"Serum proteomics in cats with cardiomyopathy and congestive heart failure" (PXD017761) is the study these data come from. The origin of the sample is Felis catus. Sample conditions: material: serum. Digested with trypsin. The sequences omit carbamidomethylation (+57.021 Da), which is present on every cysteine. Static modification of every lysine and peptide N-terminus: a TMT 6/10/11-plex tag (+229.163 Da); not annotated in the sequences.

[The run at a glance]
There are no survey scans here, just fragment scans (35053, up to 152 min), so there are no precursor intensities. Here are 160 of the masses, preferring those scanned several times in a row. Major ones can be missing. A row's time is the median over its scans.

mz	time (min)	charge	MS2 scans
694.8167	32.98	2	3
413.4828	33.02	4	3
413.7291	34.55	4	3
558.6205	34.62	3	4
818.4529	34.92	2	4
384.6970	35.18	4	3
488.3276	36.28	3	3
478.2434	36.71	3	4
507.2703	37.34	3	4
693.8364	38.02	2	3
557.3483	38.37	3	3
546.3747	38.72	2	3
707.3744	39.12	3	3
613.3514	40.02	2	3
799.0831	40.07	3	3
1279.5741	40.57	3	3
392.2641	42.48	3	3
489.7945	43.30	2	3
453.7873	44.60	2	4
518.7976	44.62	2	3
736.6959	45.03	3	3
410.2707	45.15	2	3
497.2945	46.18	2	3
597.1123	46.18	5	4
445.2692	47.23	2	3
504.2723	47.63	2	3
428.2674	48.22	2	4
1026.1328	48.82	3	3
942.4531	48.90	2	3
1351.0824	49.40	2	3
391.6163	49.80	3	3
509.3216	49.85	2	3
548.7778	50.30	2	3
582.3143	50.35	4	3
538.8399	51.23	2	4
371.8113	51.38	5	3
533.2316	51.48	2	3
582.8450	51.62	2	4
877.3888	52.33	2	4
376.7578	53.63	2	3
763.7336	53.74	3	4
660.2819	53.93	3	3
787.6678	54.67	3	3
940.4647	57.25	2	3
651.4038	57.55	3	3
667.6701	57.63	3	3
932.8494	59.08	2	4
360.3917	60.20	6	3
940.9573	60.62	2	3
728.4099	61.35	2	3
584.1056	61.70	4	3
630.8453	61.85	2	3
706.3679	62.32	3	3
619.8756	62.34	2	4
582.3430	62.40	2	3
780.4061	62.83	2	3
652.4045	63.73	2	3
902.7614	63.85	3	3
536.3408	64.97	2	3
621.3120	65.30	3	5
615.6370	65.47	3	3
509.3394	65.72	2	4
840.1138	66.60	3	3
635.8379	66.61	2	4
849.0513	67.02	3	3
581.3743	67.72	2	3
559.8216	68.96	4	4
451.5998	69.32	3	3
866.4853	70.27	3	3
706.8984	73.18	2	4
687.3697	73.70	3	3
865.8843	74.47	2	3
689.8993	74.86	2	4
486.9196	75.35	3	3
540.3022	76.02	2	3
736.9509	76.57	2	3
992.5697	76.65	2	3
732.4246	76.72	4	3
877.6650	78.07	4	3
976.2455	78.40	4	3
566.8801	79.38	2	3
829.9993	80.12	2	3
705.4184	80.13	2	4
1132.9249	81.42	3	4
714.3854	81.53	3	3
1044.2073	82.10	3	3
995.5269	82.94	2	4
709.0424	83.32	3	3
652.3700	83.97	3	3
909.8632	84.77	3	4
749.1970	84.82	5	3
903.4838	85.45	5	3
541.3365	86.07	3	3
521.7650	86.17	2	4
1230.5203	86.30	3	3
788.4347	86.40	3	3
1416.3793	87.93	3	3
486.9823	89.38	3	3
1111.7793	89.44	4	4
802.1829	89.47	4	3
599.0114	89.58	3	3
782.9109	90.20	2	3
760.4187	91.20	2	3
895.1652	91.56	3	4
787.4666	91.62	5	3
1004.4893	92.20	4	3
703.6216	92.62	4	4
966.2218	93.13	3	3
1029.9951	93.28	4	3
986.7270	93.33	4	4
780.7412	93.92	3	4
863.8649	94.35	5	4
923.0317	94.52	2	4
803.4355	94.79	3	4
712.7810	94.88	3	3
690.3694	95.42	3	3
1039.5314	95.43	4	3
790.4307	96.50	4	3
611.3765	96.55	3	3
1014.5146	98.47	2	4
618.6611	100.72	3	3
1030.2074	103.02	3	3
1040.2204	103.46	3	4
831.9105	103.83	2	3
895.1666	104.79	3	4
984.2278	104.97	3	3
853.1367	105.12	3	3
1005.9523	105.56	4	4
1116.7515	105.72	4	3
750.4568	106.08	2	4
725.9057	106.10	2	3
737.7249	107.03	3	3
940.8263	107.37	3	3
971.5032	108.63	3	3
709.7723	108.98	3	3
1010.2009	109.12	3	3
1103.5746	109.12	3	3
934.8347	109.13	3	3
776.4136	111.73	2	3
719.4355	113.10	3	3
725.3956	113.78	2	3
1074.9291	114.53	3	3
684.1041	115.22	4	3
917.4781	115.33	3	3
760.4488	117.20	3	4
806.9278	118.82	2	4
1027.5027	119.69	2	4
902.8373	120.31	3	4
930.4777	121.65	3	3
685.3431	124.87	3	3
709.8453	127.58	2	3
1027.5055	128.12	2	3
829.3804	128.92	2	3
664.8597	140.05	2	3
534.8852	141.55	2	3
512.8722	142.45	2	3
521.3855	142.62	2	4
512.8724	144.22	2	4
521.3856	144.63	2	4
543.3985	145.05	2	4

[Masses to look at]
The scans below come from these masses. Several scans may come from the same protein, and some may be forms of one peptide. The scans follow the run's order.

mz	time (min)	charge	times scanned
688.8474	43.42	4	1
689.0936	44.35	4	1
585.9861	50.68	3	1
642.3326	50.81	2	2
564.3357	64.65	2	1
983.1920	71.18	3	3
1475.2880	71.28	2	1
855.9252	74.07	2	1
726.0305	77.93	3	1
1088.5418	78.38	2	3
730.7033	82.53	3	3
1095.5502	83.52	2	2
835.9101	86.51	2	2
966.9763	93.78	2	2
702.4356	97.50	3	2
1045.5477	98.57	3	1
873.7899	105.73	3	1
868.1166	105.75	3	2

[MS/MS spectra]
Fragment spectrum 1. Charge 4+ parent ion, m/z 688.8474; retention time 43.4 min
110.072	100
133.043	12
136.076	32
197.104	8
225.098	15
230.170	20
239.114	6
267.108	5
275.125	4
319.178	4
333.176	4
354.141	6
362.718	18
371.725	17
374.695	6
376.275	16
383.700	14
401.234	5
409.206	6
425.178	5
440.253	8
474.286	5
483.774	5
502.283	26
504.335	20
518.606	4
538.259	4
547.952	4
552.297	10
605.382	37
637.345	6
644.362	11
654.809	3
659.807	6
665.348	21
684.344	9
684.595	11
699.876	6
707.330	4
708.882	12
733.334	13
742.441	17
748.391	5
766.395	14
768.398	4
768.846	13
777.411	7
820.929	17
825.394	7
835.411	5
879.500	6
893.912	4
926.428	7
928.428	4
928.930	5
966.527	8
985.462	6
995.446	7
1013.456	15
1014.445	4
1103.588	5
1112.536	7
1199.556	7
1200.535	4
Peak assignments:
| m/z | ion |
|---|---|
| 376.28 | y1 +K |
| 504.34 | y2 +Q |
| 605.38 | y3 +T |
| 742.44 | y4 +H |
| 371.73 | y4++ |
| 879.50 | y5 +H |
| 440.25 | y5++ |
| 966.53 | y6 +S |
| 483.77 | y6++ |
| 1103.59 | y7 +H |
| 552.30 | y7++ |
| 644.36 | y9++ +AL |
| 708.88 | y10++ +E |
| 777.41 | y11++ +H |
| 518.61 | y11+++ |
| 820.93 | y12++ +S |
| 401.23 | b2 +GN |
| 502.28 | b3 +T |
| 665.35 | b4 +Y |
| 766.40 | b5 +T |
| 926.43 | b6 +C |
| 1013.46 | b7 +S |
| 1112.54 | b8 +V |
| 1199.56 | b9 +S |
| 733.33 | b11++ +HE |
| 768.85 | b12++ +A |
| 825.39 | b13++ +L |
| 893.91 | b14++ +H |
| 362.72 | y4-H2O++ |
| 699.88 | y10-H2O++ |
| 768.40 | y11-H2O++ |
| 748.39 | b5-H2O |
| 995.45 | b7-H2O |
| 659.81 | b10-H2O++ |
| 928.43 | b15-H2O++ |
| 928.93 | b15-NH3++ |
| 474.29 | a3 |
| 985.46 | a7 |
| 684.34 | precursor-H2O++++ |
| 684.60 | precursor-NH3++++ |
| 197.10 | internal SH-CO |
| 225.10 | internal SH |
| 239.11 | internal HT |
| 267.11 | internal HE |
| 275.13 | internal HH |
| 354.14 | internal SHE |
| 425.18 | internal SHEA |
| 110.07 | imm H |
| 133.04 | imm C(cam) |
| 136.08 | imm Y |
| 230.17 | cleaved tag |
Ranking:
* GNTYTCSVSHEALHSHHTQK | 99%

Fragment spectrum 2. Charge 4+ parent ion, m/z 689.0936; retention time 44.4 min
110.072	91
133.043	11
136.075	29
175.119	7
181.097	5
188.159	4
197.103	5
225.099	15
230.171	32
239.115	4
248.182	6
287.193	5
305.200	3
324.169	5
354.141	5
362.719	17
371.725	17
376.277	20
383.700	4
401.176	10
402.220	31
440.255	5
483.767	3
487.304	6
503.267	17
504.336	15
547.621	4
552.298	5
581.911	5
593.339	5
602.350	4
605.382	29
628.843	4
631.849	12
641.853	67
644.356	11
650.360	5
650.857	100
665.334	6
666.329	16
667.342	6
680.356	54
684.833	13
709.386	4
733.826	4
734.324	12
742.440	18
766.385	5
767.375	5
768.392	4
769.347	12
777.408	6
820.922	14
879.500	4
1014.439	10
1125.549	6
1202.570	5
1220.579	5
Against scan 1, the neutral mass is about 0.98 Da heavier. Shared peaks include scan 1's y4++, y5, y5++, y6++, y7++, y9++, y11++ and y12++. Moved by the same mass: scan 1's b2 to 402.22, b3 to 503.27, b4 to 666.33, b5 to 767.38, b7 to 1014.44.
Peak assignments:
| m/z | ion |
|---|---|
| 376.28 | y1 +K |
| 504.34 | y2 +Q |
| 605.38 | y3 +T |
| 742.44 | y4 +H |
| 371.73 | y4++ |
| 879.50 | y5 +H |
| 440.26 | y5++ |
| 483.77 | y6++ +S |
| 552.30 | y7++ +H |
| 644.36 | y9++ +AL |
| 777.41 | y11++ +HE |
| 820.92 | y12++ +S |
| 547.62 | y12+++ |
| 287.19 | b1 +G |
| 402.22 | b2 +N(+0.98) |
| 503.27 | b3 +T |
| 666.33 | b4 +Y |
| 767.38 | b5 +T |
| 1014.44 | b7 +CS |
| 733.83 | b11++ |
| 769.35 | b12++ +A |
| 487.30 | y2-NH3 |
| 362.72 | y4-H2O++ |
| 684.83 | precursor-NH3++++ |
| 197.10 | internal SH-CO |
| 225.10 | internal SH |
| 239.12 | internal HT |
| 324.17 | internal VSH |
| 354.14 | internal SHE |
| 110.07 | imm H |
| 133.04 | imm C(cam) |
| 136.08 | imm Y |
| 230.17 | cleaved tag |
Ranking:
* GN(+0.98)TYTCSVSHEALHSHHTQK | 99%

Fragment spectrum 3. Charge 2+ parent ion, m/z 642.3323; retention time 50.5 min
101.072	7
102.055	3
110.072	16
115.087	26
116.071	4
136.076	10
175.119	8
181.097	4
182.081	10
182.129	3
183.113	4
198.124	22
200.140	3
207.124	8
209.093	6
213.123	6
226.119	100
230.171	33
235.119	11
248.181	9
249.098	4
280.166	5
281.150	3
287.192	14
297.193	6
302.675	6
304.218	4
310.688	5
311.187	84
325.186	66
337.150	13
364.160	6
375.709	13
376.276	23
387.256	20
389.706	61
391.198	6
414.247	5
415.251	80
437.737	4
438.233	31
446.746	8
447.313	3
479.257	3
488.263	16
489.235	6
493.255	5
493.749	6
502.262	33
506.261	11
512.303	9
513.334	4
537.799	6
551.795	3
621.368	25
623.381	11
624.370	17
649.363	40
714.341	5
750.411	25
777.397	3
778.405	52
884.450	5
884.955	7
Peak assignments:
| m/z | ion |
|---|---|
| 182.08 | y1 +Y |
| 281.15 | y2 +V |
| 506.26 | y4 +PQ |
| 287.19 | b1 +G |
| 415.25 | b2 +Q |
| 512.30 | b3 +P |
| 649.36 | b4 +H |
| 325.19 | b4++ |
| 778.41 | b5 +E |
| 389.71 | b5++ |
| 438.23 | b6++ +P |
| 502.26 | b7++ +Q |
| 551.80 | b8++ +V |
| 391.20 | y3-H2O |
| 489.24 | y4-NH3 |
| 493.26 | b7-H2O++ |
| 493.75 | b7-NH3++ |
| 387.26 | a2 |
| 621.37 | a4 |
| 750.41 | a5 |
| 198.12 | internal QP-CO |
| 207.12 | internal PH-CO |
| 226.12 | internal QP |
| 235.12 | internal PH |
| 364.16 | internal PHE |
| 101.07 | imm Q |
| 102.06 | imm E |
| 110.07 | imm H |
| 136.08 | imm Y |
| 230.17 | cleaved tag |
Ranking:
* GQPHEPQVY | 99%

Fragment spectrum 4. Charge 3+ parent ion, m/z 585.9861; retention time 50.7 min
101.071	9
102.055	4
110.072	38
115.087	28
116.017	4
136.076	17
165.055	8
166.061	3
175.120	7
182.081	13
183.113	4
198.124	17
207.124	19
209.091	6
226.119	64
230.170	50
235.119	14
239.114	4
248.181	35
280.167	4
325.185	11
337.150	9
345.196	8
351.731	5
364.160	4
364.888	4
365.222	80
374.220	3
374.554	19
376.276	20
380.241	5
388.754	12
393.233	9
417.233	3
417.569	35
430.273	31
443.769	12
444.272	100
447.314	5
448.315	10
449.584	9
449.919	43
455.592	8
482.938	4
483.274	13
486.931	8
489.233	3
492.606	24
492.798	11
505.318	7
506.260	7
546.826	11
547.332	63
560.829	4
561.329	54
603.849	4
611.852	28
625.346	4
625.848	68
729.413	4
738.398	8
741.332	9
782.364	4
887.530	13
Against scan 3, this peptide measures about 472.29 Da heavier. Shared peaks include that scan's y1 and y4. Moved by the same mass, divided by the ion's charge: that scan's b2 to 887.53 (b4 here), b4++ to 561.33 (b6++ here), b5++ to 625.85 (b7++ here), b7++ to 738.40 (b9++ here).
Peak assignments:
| m/z | ion |
|---|---|
| 182.08 | y1 +Y |
| 506.26 | y4 +PQV |
| 345.20 | b1 +D |
| 351.73 | b2++ +K |
| 380.24 | b3++ +G |
| 887.53 | b4 +Q |
| 444.27 | b4++ |
| 492.80 | b5++ +P |
| 561.33 | b6++ +H |
| 625.85 | b7++ +E |
| 738.40 | b9++ +PQ |
| 489.23 | y4-NH3 |
| 325.19 | internal PQV |
| 364.16 | internal PHE |
| 101.07 | imm Q |
| 102.06 | imm E |
| 110.07 | imm H |
| 136.08 | imm Y |
| 230.17 | cleaved tag |
Ranking:
* DKGQPHEPQVY | 99%

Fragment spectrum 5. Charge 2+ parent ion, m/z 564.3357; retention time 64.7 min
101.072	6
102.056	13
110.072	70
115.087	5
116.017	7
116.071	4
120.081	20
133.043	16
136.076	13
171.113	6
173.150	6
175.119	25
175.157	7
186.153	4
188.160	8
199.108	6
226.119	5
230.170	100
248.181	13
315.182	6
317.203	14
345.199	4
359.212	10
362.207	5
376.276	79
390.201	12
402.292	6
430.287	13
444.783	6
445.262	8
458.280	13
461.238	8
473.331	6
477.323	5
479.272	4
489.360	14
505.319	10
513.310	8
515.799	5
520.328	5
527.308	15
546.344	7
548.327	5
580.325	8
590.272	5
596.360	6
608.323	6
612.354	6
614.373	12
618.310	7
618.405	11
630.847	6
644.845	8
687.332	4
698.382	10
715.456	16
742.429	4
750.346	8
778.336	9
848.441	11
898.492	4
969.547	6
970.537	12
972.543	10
Peak assignments:
| m/z | ion |
|---|---|
| 175.12 | y1 +R |
| 698.38 | y6 |
| 317.20 | b1 +S |
| 430.29 | b2 +L |
| 614.37 | b4 +PS |
| 596.36 | b4-H2O |
| 402.29 | a2 |
| 102.06 | imm E |
| 230.17 | cleaved tag |
Ranking:
* SLPSPIER | 35%

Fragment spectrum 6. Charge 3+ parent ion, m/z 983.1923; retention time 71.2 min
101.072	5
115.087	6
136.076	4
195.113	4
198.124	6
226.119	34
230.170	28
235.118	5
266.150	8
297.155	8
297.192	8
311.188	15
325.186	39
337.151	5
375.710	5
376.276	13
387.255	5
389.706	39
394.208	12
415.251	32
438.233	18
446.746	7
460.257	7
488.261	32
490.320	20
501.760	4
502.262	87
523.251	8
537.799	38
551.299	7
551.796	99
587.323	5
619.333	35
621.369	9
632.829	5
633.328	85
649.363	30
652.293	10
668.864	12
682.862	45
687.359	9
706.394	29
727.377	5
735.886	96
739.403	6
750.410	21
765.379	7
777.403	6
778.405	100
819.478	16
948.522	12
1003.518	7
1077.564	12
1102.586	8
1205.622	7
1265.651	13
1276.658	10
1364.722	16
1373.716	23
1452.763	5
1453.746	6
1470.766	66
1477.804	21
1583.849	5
Compared with scan 3, the neutral mass is about 1663.91 Da heavier. Shared peaks include scan 3's b2, b4, b4++, b5, b5++, b6++, b7++ and b8++.
Peak assignments:
| m/z | ion |
|---|---|
| 376.28 | y1 +K |
| 490.32 | y2 +N |
| 706.39 | y4 +SE |
| 819.48 | y5 +L |
| 948.52 | y6 +E |
| 1077.56 | y7 +E |
| 1205.62 | y8 +Q |
| 1276.66 | y9 +A |
| 1373.72 | y10 +P |
| 687.36 | y10++ |
| 1470.77 | y11 +P |
| 735.89 | y11++ |
| 1583.85 | y12 +L |
| 415.25 | b2 +GQ |
| 649.36 | b4 +PH |
| 325.19 | b4++ |
| 778.41 | b5 +E |
| 389.71 | b5++ |
| 438.23 | b6++ +P |
| 1003.52 | b7 +Q |
| 502.26 | b7++ |
| 1102.59 | b8 +V |
| 551.80 | b8++ |
| 1265.65 | b9 +Y |
| 633.33 | b9++ |
| 1364.72 | b10 +V |
| 682.86 | b10++ |
| 1477.80 | b11 +L |
| 739.40 | b11++ |
| 1452.76 | y11-H2O |
| 1453.75 | y11-NH3 |
| 727.38 | y11-NH3++ |
| 387.26 | a2 |
| 621.37 | a4 |
| 750.41 | a5 |
| 195.11 | internal PP |
| 198.12 | internal QP-CO |
| 226.12 | internal QP |
| 235.12 | internal PH |
| 266.15 | internal PPA |
| 297.16 | internal PAQ |
| 394.21 | internal PPAQ |
| 523.25 | internal PPAQE |
| 587.32 | internal PQVYV |
| 652.29 | internal PPAQEE |
| 101.07 | imm Q |
| 136.08 | imm Y |
| 230.17 | cleaved tag |
Ranking:
* GQPHEPQVYVLPPAQEELSENK | 99%

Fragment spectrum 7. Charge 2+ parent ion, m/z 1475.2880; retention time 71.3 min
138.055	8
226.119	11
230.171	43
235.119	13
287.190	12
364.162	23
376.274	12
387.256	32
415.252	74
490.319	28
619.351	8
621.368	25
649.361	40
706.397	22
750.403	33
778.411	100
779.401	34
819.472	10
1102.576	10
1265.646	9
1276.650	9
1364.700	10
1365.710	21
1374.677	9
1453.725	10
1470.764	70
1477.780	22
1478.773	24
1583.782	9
Peak assignments:
| m/z | ion |
|---|---|
| 376.27 | y1 +K |
| 490.32 | y2 +N |
| 619.35 | y3 +E |
| 706.40 | y4 +S |
| 819.47 | y5 +L |
| 1276.65 | y9 |
| 1470.76 | y11 +PP |
| 287.19 | b1 +G |
| 415.25 | b2 +Q |
| 649.36 | b4 +PH |
| 778.41 | b5 +E |
| 1102.58 | b8 +PQV |
| 1265.65 | b9 +Y |
| 1364.70 | b10 +V |
| 1477.78 | b11 +L |
| 1453.73 | y11-NH3 |
| 387.26 | a2 |
| 621.37 | a4 |
| 750.40 | a5 |
| 226.12 | internal QP |
| 235.12 | internal PH |
| 364.16 | internal PHE |
| 230.17 | cleaved tag |
| 1365.71 | b10 M+1 |
| 1478.77 | b11 M+1 |
Ranking:
* GQPHEPQVYVLPPAQEELSENK via the M+2 peak | 99%

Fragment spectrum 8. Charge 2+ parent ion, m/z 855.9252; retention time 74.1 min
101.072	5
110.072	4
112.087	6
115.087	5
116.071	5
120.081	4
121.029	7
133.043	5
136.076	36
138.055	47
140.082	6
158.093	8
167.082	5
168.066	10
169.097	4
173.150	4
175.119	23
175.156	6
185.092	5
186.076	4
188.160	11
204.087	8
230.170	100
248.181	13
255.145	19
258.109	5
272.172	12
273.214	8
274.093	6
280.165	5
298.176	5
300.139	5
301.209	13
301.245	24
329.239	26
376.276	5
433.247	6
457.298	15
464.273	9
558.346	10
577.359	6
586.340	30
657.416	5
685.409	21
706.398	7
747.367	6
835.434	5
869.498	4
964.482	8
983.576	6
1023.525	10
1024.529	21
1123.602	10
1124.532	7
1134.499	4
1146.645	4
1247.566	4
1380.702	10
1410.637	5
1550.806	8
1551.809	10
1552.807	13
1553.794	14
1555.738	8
Peak assignments:
| m/z | ion |
|---|---|
| 175.12 | y1 +R |
| 747.37 | y6 |
| 1134.50 | y9 +EEE |
| 1247.57 | y10 +L |
| 1410.64 | y11 +Y |
| 301.21 | b1 +A |
| 464.27 | b2 +Y |
| 577.36 | b3 +L |
| 706.40 | b4 +E |
| 835.43 | b5 +E |
| 964.48 | b6 +E |
| 1124.53 | b7 +C |
| 158.09 | y1-NH3 |
| 273.21 | a1 |
| 300.14 | internal PAM |
| 112.09 | imm R-NH3 |
| 133.04 | imm C(cam) |
| 136.08 | imm Y |
| 230.17 | cleaved tag |
Ranking:
* AYLEEECPAMLR | 99%
Apparently also in the isolation window: VQEVPSLYYQPR (2+), giving y2 272.17, b2 457.30, b3 586.34, b4 685.41, b6 869.50, y8 1023.53

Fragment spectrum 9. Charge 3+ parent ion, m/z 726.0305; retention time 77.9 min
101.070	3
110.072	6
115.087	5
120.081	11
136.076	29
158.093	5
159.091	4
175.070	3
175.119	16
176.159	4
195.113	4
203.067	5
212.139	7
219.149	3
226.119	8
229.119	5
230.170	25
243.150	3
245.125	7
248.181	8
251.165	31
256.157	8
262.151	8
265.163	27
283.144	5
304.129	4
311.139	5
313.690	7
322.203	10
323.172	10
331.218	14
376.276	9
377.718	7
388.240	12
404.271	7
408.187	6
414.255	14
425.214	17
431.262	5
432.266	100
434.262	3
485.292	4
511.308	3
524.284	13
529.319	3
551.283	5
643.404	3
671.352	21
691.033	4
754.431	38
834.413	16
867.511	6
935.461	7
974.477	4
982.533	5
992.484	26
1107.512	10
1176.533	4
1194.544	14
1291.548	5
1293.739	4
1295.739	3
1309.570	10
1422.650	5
Peak assignments:
| m/z | ion |
|---|---|
| 175.12 | y1 +R |
| 262.15 | y2 +S |
| 425.21 | y3 +Y |
| 524.28 | y4 +V |
| 671.35 | y5 +F |
| 834.41 | y6 +Y |
| 935.46 | y7 +T |
| 992.48 | y8 +G |
| 1107.51 | y9 +D |
| 1194.54 | y10 +S |
| 1309.57 | y11 +D |
| 1422.65 | y12 +L |
| 331.22 | b1 +T |
| 432.27 | b2 +T |
| 529.32 | b3 +P |
| 754.43 | b5 +PQ |
| 867.51 | b6 +L |
| 982.53 | b7 +D |
| 158.09 | y1-NH3 |
| 245.13 | y2-NH3 |
| 408.19 | y3-NH3 |
| 974.48 | y8-H2O |
| 1176.53 | y10-H2O |
| 1291.55 | y11-H2O |
| 414.26 | b2-H2O |
| 511.31 | b3-H2O |
| 404.27 | a2 |
| 175.07 | internal DS-CO |
| 195.11 | internal PP |
| 203.07 | internal DS |
| 226.12 | internal PQ |
| 229.12 | internal LD |
| 283.14 | internal YF-CO |
| 311.14 | internal YF |
| 323.17 | internal PPQ |
| 551.28 | internal PPQLD |
| 101.07 | imm Q |
| 120.08 | imm F |
| 136.08 | imm Y |
| 230.17 | cleaved tag |
Ranking:
* TTPPQLDSDGTYFVYSR | 99%

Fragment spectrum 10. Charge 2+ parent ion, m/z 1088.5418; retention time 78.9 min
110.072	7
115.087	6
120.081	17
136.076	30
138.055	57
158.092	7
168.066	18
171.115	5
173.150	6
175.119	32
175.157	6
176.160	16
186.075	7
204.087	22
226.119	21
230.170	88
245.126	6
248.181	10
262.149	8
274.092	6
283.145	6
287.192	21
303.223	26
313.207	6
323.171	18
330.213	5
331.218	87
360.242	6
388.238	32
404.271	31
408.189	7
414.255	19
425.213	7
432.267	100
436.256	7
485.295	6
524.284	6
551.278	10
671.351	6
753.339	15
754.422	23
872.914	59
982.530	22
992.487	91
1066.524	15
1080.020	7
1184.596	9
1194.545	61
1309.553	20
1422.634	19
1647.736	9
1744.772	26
The same neutral mass as scan 9, at another charge. Shared peaks include that scan's y2, y3, y4, y5, y8, y10, y11 and y12.
Peak assignments:
| m/z | ion |
|---|---|
| 175.12 | y1 +R |
| 262.15 | y2 +S |
| 425.21 | y3 +Y |
| 524.28 | y4 +V |
| 671.35 | y5 +F |
| 992.49 | y8 +GTY |
| 1194.55 | y10 +SD |
| 1309.55 | y11 +D |
| 1422.63 | y12 +L |
| 1647.74 | y14 +PQ |
| 872.91 | y15++ +P |
| 331.22 | b1 +T |
| 432.27 | b2 +T |
| 754.42 | b5 +PPQ |
| 982.53 | b7 +LD |
| 1184.60 | b9 +SD |
| 158.09 | y1-NH3 |
| 245.13 | y2-NH3 |
| 408.19 | y3-NH3 |
| 414.26 | b2-H2O |
| 303.22 | a1 |
| 404.27 | a2 |
| 1080.02 | precursor-NH3++ |
| 226.12 | internal PQ |
| 323.17 | internal PPQ |
| 436.26 | internal PPQL |
| 551.28 | internal PPQLD |
| 120.08 | imm F |
| 136.08 | imm Y |
| 230.17 | cleaved tag |
Ranking:
* TTPPQLDSDGTYFVYSR | 99%

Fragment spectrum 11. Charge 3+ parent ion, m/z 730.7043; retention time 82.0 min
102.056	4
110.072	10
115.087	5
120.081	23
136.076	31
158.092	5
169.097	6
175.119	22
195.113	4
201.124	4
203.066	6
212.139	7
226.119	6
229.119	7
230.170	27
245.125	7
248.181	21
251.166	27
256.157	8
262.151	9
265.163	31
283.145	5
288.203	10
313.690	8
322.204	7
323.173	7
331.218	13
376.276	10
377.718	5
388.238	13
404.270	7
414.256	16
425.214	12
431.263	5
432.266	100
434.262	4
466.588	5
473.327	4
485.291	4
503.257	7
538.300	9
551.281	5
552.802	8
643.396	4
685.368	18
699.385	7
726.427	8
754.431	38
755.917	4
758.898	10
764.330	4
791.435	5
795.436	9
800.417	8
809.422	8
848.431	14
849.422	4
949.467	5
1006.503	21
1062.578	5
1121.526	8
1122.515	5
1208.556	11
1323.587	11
Peak assignments: nothing assigned
Ranking: none found

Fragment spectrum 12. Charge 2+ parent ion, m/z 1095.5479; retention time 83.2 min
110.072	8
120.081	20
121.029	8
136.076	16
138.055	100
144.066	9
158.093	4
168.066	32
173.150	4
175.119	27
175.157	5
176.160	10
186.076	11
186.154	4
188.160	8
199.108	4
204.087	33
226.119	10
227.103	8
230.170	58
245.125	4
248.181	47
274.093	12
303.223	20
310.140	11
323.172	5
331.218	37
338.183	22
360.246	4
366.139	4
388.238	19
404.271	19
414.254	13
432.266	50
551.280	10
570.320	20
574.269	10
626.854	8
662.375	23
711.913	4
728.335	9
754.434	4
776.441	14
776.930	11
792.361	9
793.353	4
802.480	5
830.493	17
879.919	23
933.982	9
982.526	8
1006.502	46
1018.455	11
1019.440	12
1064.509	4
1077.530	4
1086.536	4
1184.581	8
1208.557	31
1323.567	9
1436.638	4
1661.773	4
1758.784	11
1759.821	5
Peak assignments: nothing assigned
Ranking: unidentified

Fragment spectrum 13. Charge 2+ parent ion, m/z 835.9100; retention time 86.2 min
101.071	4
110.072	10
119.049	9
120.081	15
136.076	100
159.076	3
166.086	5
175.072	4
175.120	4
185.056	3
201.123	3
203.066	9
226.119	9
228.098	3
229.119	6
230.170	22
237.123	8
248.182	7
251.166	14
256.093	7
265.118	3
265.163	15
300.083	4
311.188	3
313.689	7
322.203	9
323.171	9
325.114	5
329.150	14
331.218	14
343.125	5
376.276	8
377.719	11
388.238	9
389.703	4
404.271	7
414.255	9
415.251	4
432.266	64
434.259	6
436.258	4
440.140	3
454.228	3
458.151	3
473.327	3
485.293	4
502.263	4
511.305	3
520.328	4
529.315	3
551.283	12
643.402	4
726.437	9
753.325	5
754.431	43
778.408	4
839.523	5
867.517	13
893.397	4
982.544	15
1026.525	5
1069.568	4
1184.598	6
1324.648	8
Compared with scan 10, the neutral mass is about 505.26 Da lighter. The peaks in common include that scan's b1, b2, b5, b7 and b9. Moved by the same mass: that scan's y5 to 166.09 (y1 here).
Peak assignments:
| m/z | ion |
|---|---|
| 166.09 | y1 +F |
| 329.15 | y2 +Y |
| 331.22 | b1 +T |
| 432.27 | b2 +T |
| 529.32 | b3 +P |
| 754.43 | b5 +PQ |
| 867.52 | b6 +L |
| 982.54 | b7 +D |
| 1069.57 | b8 +S |
| 1184.60 | b9 +D |
| 414.26 | b2-H2O |
| 511.31 | b3-H2O |
| 1324.65 | b11-H2O |
| 404.27 | a2 |
| 726.44 | a5 |
| 839.52 | a6 |
| 159.08 | internal GT |
| 175.07 | internal DS-CO |
| 185.06 | internal DS-H2O |
| 201.12 | internal LD-CO |
| 203.07 | internal DS |
| 226.12 | internal PQ |
| 229.12 | internal LD |
| 237.12 | internal TY-CO |
| 265.12 | internal TY |
| 323.17 | internal PPQ |
| 436.26 | internal PPQL |
| 454.23 | internal PQLD |
| 551.28 | internal PPQLD |
| 101.07 | imm Q |
| 120.08 | imm F |
| 136.08 | imm Y |
| 230.17 | cleaved tag |
Ranking:
* TTPPQLDSDGTYF | 99%

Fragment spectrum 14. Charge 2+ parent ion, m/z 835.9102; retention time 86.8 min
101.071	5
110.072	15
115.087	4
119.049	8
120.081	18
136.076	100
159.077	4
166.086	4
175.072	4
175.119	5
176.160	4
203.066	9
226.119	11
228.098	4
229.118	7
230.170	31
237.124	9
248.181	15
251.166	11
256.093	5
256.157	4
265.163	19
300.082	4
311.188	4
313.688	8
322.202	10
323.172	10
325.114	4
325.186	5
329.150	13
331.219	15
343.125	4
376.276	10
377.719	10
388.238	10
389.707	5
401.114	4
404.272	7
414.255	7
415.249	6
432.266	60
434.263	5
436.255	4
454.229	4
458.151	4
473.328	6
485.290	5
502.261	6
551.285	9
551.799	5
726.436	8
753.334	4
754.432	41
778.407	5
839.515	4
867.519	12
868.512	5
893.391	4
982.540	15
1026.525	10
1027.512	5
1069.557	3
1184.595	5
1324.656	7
The same precursor as scan 13. Shared peaks include scan 13's b1, b2, b5, b6, b7, b9, y1 and y2.
Peak assignments:
| m/z | ion |
|---|---|
| 166.09 | y1 +F |
| 329.15 | y2 +Y |
| 331.22 | b1 +T |
| 432.27 | b2 +T |
| 754.43 | b5 +PPQ |
| 867.52 | b6 +L |
| 982.54 | b7 +D |
| 1184.60 | b9 +SD |
| 414.26 | b2-H2O |
| 1324.66 | b11-H2O |
| 404.27 | a2 |
| 726.44 | a5 |
| 839.52 | a6 |
| 159.08 | internal GT |
| 175.07 | internal DS-CO |
| 203.07 | internal DS |
| 226.12 | internal PQ |
| 229.12 | internal LD |
| 323.17 | internal PPQ |
| 436.26 | internal PPQL |
| 454.23 | internal PQLD |
| 551.29 | internal PPQLD |
| 101.07 | imm Q |
| 120.08 | imm F |
| 136.08 | imm Y |
| 230.17 | cleaved tag |
Ranking:
* TTPPQLDSDGTYF | 99%

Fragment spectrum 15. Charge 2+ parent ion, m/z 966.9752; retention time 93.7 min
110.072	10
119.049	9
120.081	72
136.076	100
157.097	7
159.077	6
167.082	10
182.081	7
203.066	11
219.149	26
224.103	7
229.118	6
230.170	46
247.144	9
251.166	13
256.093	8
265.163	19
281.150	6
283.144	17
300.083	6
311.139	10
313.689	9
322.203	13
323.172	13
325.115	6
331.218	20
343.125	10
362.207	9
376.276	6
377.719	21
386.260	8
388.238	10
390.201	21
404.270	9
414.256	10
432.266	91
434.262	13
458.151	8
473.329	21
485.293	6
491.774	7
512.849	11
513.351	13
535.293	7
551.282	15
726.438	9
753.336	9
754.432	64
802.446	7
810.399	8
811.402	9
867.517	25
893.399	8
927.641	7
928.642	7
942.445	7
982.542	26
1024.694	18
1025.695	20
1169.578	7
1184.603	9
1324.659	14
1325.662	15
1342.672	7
Against scan 10, the neutral mass is about 243.13 Da lighter. Recurring here: scan 10's b1, b2, b5, b7 and b9. Moved by the same mass: that scan's y3 to 182.08 (y1 here), y4 to 281.15 (y2 here).
Peak assignments:
| m/z | ion |
|---|---|
| 182.08 | y1 +Y |
| 281.15 | y2 +V |
| 331.22 | b1 +T |
| 432.27 | b2 +T |
| 754.43 | b5 +PPQ |
| 867.52 | b6 +L |
| 982.54 | b7 +D |
| 1184.60 | b9 +SD |
| 1342.67 | b11 +GT |
| 414.26 | b2-H2O |
| 1324.66 | b11-H2O |
| 404.27 | a2 |
| 726.44 | a5 |
| 159.08 | internal GT |
| 203.07 | internal DS |
| 219.15 | internal FV-CO |
| 229.12 | internal LD |
| 247.14 | internal FV |
| 283.14 | internal YF-CO |
| 311.14 | internal YF |
| 323.17 | internal PPQ |
| 551.28 | internal PPQLD |
| 120.08 | imm F |
| 136.08 | imm Y |
| 230.17 | cleaved tag |
| 1325.66 | b11-H2O M+1 |
Ranking:
* TTPPQLDSDGTYFVY | 99%

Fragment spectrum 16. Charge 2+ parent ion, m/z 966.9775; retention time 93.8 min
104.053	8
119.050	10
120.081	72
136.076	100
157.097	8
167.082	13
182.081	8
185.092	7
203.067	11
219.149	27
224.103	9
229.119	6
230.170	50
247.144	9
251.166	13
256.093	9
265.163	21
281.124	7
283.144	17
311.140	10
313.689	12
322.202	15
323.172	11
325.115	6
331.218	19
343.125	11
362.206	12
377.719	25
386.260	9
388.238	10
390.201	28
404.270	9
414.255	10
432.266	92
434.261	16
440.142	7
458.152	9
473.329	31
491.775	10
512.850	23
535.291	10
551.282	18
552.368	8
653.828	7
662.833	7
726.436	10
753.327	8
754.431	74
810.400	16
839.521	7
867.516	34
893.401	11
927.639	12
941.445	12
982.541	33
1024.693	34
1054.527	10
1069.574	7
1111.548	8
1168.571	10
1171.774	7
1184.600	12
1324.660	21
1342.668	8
The same precursor as scan 15 and at about the same time. Recurring here: scan 15's b1, b2, b5, b6, b7, b9, b11 and y1.
Peak assignments:
| m/z | ion |
|---|---|
| 182.08 | y1 +Y |
| 331.22 | b1 +T |
| 432.27 | b2 +T |
| 754.43 | b5 +PPQ |
| 867.52 | b6 +L |
| 982.54 | b7 +D |
| 1069.57 | b8 +S |
| 1184.60 | b9 +D |
| 1342.67 | b11 +GT |
| 414.26 | b2-H2O |
| 1324.66 | b11-H2O |
| 404.27 | a2 |
| 726.44 | a5 |
| 839.52 | a6 |
| 203.07 | internal DS |
| 219.15 | internal FV-CO |
| 229.12 | internal LD |
| 247.14 | internal FV |
| 283.14 | internal YF-CO |
| 311.14 | internal YF |
| 323.17 | internal PPQ |
| 551.28 | internal PPQLD |
| 120.08 | imm F |
| 136.08 | imm Y |
| 230.17 | cleaved tag |
Ranking:
* TTPPQLDSDGTYFVY | 99%

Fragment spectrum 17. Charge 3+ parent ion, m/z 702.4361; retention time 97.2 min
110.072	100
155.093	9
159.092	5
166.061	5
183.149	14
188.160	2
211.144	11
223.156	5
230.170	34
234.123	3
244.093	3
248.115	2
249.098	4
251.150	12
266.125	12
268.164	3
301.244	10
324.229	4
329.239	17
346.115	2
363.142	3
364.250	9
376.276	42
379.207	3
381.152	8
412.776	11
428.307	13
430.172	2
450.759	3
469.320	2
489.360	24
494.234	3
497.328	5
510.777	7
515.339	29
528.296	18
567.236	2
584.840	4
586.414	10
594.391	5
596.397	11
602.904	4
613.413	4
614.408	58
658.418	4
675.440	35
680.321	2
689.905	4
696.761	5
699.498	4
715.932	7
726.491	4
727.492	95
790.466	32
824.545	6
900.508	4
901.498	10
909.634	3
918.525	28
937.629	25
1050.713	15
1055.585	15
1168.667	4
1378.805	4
Peak assignments:
| m/z | ion |
|---|---|
| 376.28 | y1 +K |
| 489.36 | y2 +L |
| 675.44 | y3 +W |
| 790.47 | y4 +D |
| 918.53 | y5 +Q |
| 1055.59 | y6 +H |
| 528.30 | y6++ |
| 1168.67 | y7 +L |
| 584.84 | y7++ |
| 1378.81 | y9 +PI |
| 689.91 | y9++ |
| 329.24 | b1 +V |
| 428.31 | b2 +V |
| 515.34 | b3 +S |
| 614.41 | b4 +V |
| 727.49 | b5 +L |
| 824.55 | b6 +P |
| 937.63 | b7 +I |
| 1050.71 | b8 +L |
| 594.39 | b9++ +H |
| 658.42 | b10++ +Q |
| 715.93 | b11++ +D |
| 900.51 | y5-H2O |
| 901.50 | y5-NH3 |
| 450.76 | y5-H2O++ |
| 497.33 | b3-H2O |
| 596.40 | b4-H2O |
| 301.24 | a1 |
| 586.41 | a4 |
| 699.50 | a5 |
| 909.63 | a7 |
| 696.76 | precursor-NH3+++ |
| 183.15 | internal LP-CO |
| 211.14 | internal LP |
| 223.16 | internal LH-CO |
| 244.09 | internal QD |
| 251.15 | internal LH |
| 266.13 | internal HQ |
| 324.23 | internal LPI |
| 379.21 | internal LHQ |
| 381.15 | internal HQD |
| 430.17 | internal QDW |
| 494.23 | internal LHQD |
| 110.07 | imm H |
| 159.09 | imm W |
| 230.17 | cleaved tag |
Ranking:
* VVSVLPILHQDWLK | 99%

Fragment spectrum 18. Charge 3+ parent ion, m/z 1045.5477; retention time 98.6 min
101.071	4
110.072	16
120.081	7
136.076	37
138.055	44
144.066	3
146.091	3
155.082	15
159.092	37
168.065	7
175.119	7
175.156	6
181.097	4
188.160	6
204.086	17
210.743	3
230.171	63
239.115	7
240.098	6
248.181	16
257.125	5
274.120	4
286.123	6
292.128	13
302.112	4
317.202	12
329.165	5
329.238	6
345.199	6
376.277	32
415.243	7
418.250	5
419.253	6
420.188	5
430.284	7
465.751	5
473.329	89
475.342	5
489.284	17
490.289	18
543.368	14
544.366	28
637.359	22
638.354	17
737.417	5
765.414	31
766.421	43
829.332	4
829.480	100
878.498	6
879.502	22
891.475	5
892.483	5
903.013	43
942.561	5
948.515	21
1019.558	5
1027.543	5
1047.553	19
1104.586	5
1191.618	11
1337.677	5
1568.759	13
Peak assignments:
| m/z | ion |
|---|---|
| 376.28 | y1 +K |
| 473.33 | y2 +P |
| 544.37 | y3 +A |
| 829.48 | y6 +PGM |
| 415.24 | y6++ |
| 942.56 | y7 +I |
| 329.24 | b1 +V |
| 430.28 | b2 +T |
| 543.37 | b3 +I |
| 891.48 | b6 +SCT |
| 948.52 | b7 +G |
| 1047.55 | b8 +V |
| 1104.59 | b9 +G |
| 1191.62 | b10 +S |
| 1568.76 | b13 +YVD |
| 155.08 | internal PG |
| 257.13 | internal QQ |
| 286.12 | internal PGM |
| 292.13 | internal YQ |
| 420.19 | internal YQQ |
| 101.07 | imm Q |
| 136.08 | imm Y |
| 159.09 | imm W |
| 230.17 | cleaved tag |
| 892.48 | b6 M+1 |
Ranking:
* VTISCTGVGSYVDW(+15.99)YQQIPGMAPK via the M+3 peak | 99%

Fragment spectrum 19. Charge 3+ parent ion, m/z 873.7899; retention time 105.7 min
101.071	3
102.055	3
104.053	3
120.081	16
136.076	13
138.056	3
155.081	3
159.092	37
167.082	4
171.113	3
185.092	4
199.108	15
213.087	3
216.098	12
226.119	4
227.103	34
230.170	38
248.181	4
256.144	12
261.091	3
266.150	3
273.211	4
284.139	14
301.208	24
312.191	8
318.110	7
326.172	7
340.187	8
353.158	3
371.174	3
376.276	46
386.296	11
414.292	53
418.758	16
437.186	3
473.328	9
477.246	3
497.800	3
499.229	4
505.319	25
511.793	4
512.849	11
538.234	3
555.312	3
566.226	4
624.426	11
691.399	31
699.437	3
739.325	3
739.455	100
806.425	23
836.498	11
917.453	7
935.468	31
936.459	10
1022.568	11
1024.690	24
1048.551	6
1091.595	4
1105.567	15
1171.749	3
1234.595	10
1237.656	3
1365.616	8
Peak assignments:
| m/z | ion |
|---|---|
| 376.28 | y1 +K |
| 505.32 | y2 +E |
| 691.40 | y3 +W |
| 806.43 | y4 +D |
| 935.47 | y5 +E |
| 1048.55 | y6 +I |
| 1105.57 | y7 +G |
| 1234.60 | y8 +E |
| 301.21 | b1 +A |
| 414.29 | b2 +I |
| 624.43 | b4 +PL |
| 739.46 | b5 +D |
| 836.50 | b6 +P |
| 917.45 | y5-H2O |
| 1091.60 | b8-H2O |
| 273.21 | a1 |
| 386.30 | a2 |
| 171.11 | internal GI |
| 185.09 | internal DP-CO |
| 213.09 | internal DP |
| 216.10 | internal SQ |
| 256.14 | internal PW-CO |
| 284.14 | internal PW |
| 326.17 | internal PLD |
| 353.16 | internal PWS-H2O |
| 371.17 | internal PWS |
| 499.23 | internal PWSQ |
| 101.07 | imm Q |
| 102.06 | imm E |
| 104.05 | imm M |
| 159.09 | imm W |
| 230.17 | cleaved tag |
Ranking:
* AIPLDPWSQM(+15.99)EGIEDWEK via the M+1 peak | 90%

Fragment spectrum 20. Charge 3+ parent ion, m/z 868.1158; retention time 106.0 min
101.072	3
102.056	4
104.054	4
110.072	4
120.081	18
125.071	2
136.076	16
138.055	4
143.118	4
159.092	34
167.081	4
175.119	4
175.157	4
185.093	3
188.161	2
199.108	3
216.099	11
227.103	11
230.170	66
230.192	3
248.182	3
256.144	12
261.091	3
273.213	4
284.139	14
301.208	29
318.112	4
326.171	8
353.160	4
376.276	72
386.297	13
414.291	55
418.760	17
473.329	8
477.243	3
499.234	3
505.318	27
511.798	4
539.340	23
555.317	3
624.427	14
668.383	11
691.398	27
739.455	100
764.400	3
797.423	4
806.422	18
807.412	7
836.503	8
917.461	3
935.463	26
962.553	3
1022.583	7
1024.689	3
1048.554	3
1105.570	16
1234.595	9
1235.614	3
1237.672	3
Peak assignments:
| m/z | ion |
|---|---|
| 376.28 | y1 +K |
| 505.32 | y2 +E |
| 691.40 | y3 +W |
| 806.42 | y4 +D |
| 935.46 | y5 +E |
| 1048.55 | y6 +I |
| 1105.57 | y7 +G |
| 1234.60 | y8 +E |
| 301.21 | b1 +A |
| 414.29 | b2 +I |
| 624.43 | b4 +PL |
| 739.46 | b5 +D |
| 836.50 | b6 +P |
| 1022.58 | b7 +W |
| 1237.67 | b9 +SQ |
| 917.46 | y5-H2O |
| 273.21 | a1 |
| 386.30 | a2 |
| 216.10 | internal SQ |
| 256.14 | internal PW-CO |
| 261.09 | internal ME |
| 284.14 | internal PW |
| 318.11 | internal MEG |
| 326.17 | internal PLD |
| 101.07 | imm Q |
| 102.06 | imm E |
| 104.05 | imm M |
| 159.09 | imm W |
| 230.17 | cleaved tag |
Ranking:
* AIPLDPWSQMEGIEDWEK | 99%

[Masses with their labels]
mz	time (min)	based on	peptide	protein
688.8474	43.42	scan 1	GNTYTCSVSHEALHSHHTQK	Ig-like domain-containing protein (A0ABI7Y1J8)
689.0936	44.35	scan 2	GN(+0.98)TYTCSVSHEALHSHHTQK	Ig-like domain-containing protein (A0ABI7Y1J8)
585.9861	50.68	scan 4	DKGQPHEPQVY	Ig-like domain-containing protein (A0ABI7Y1J8)
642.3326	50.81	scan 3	GQPHEPQVY	Ig-like domain-containing protein (A0ABI7Y1J8)
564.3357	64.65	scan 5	SLPSPIER (only a guess)	Ig-like domain-containing protein (A0ABI7Y1J8), if the peptide is right
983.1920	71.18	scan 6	GQPHEPQVYVLPPAQEELSENK	Ig-like domain-containing protein (A0ABI7Y1J8)
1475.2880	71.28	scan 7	GQPHEPQVYVLPPAQEELSENK via the M+2 peak	Ig-like domain-containing protein (A0ABI7Y1J8)
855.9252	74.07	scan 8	AYLEEECPAMLR	AZGP1
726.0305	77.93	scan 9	TTPPQLDSDGTYFVYSR	Ig-like domain-containing protein (A0ABI7Y1J8)
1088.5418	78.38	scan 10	TTPPQLDSDGTYFVYSR	Ig-like domain-containing protein (A0ABI7Y1J8)
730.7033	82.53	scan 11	no label	-
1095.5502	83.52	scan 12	no label	-
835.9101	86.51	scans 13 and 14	TTPPQLDSDGTYF	Ig-like domain-containing protein (A0ABI7Y1J8)
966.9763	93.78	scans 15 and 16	TTPPQLDSDGTYFVY	Ig-like domain-containing protein (A0ABI7Y1J8)
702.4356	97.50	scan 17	VVSVLPILHQDWLK	Ig-like domain-containing protein (A0ABI7Y1J8)
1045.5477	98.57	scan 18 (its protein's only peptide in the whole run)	VTISCTGVGSYVDW(+15.99)YQQIPGMAPK via the M+3 peak	Ig lambda variable (A0A291NHB2) (rests on one peptide)
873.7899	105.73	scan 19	AIPLDPWSQM(+15.99)EGIEDWEK via the M+1 peak	AZGP1
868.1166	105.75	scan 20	AIPLDPWSQMEGIEDWEK	AZGP1

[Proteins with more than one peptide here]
- Scans 1, 2, 3, 4, 6, 7, 9, 10, 13, 14, 15, 16 and 17: 8 peptides of Ig-like domain-containing protein (A0ABI7Y1J8). These scans cover residues 324-337, 361-384, 417-433 and 444-463 of its 471 residues. Scan 5 may belong here too.
- Scans 8, 19 and 20: 2 peptides of Ig-like domain-containing protein (AZGP1, A0ABI7WDX1). These scans cover residues 68-85 and 180-191 of its 296 residues.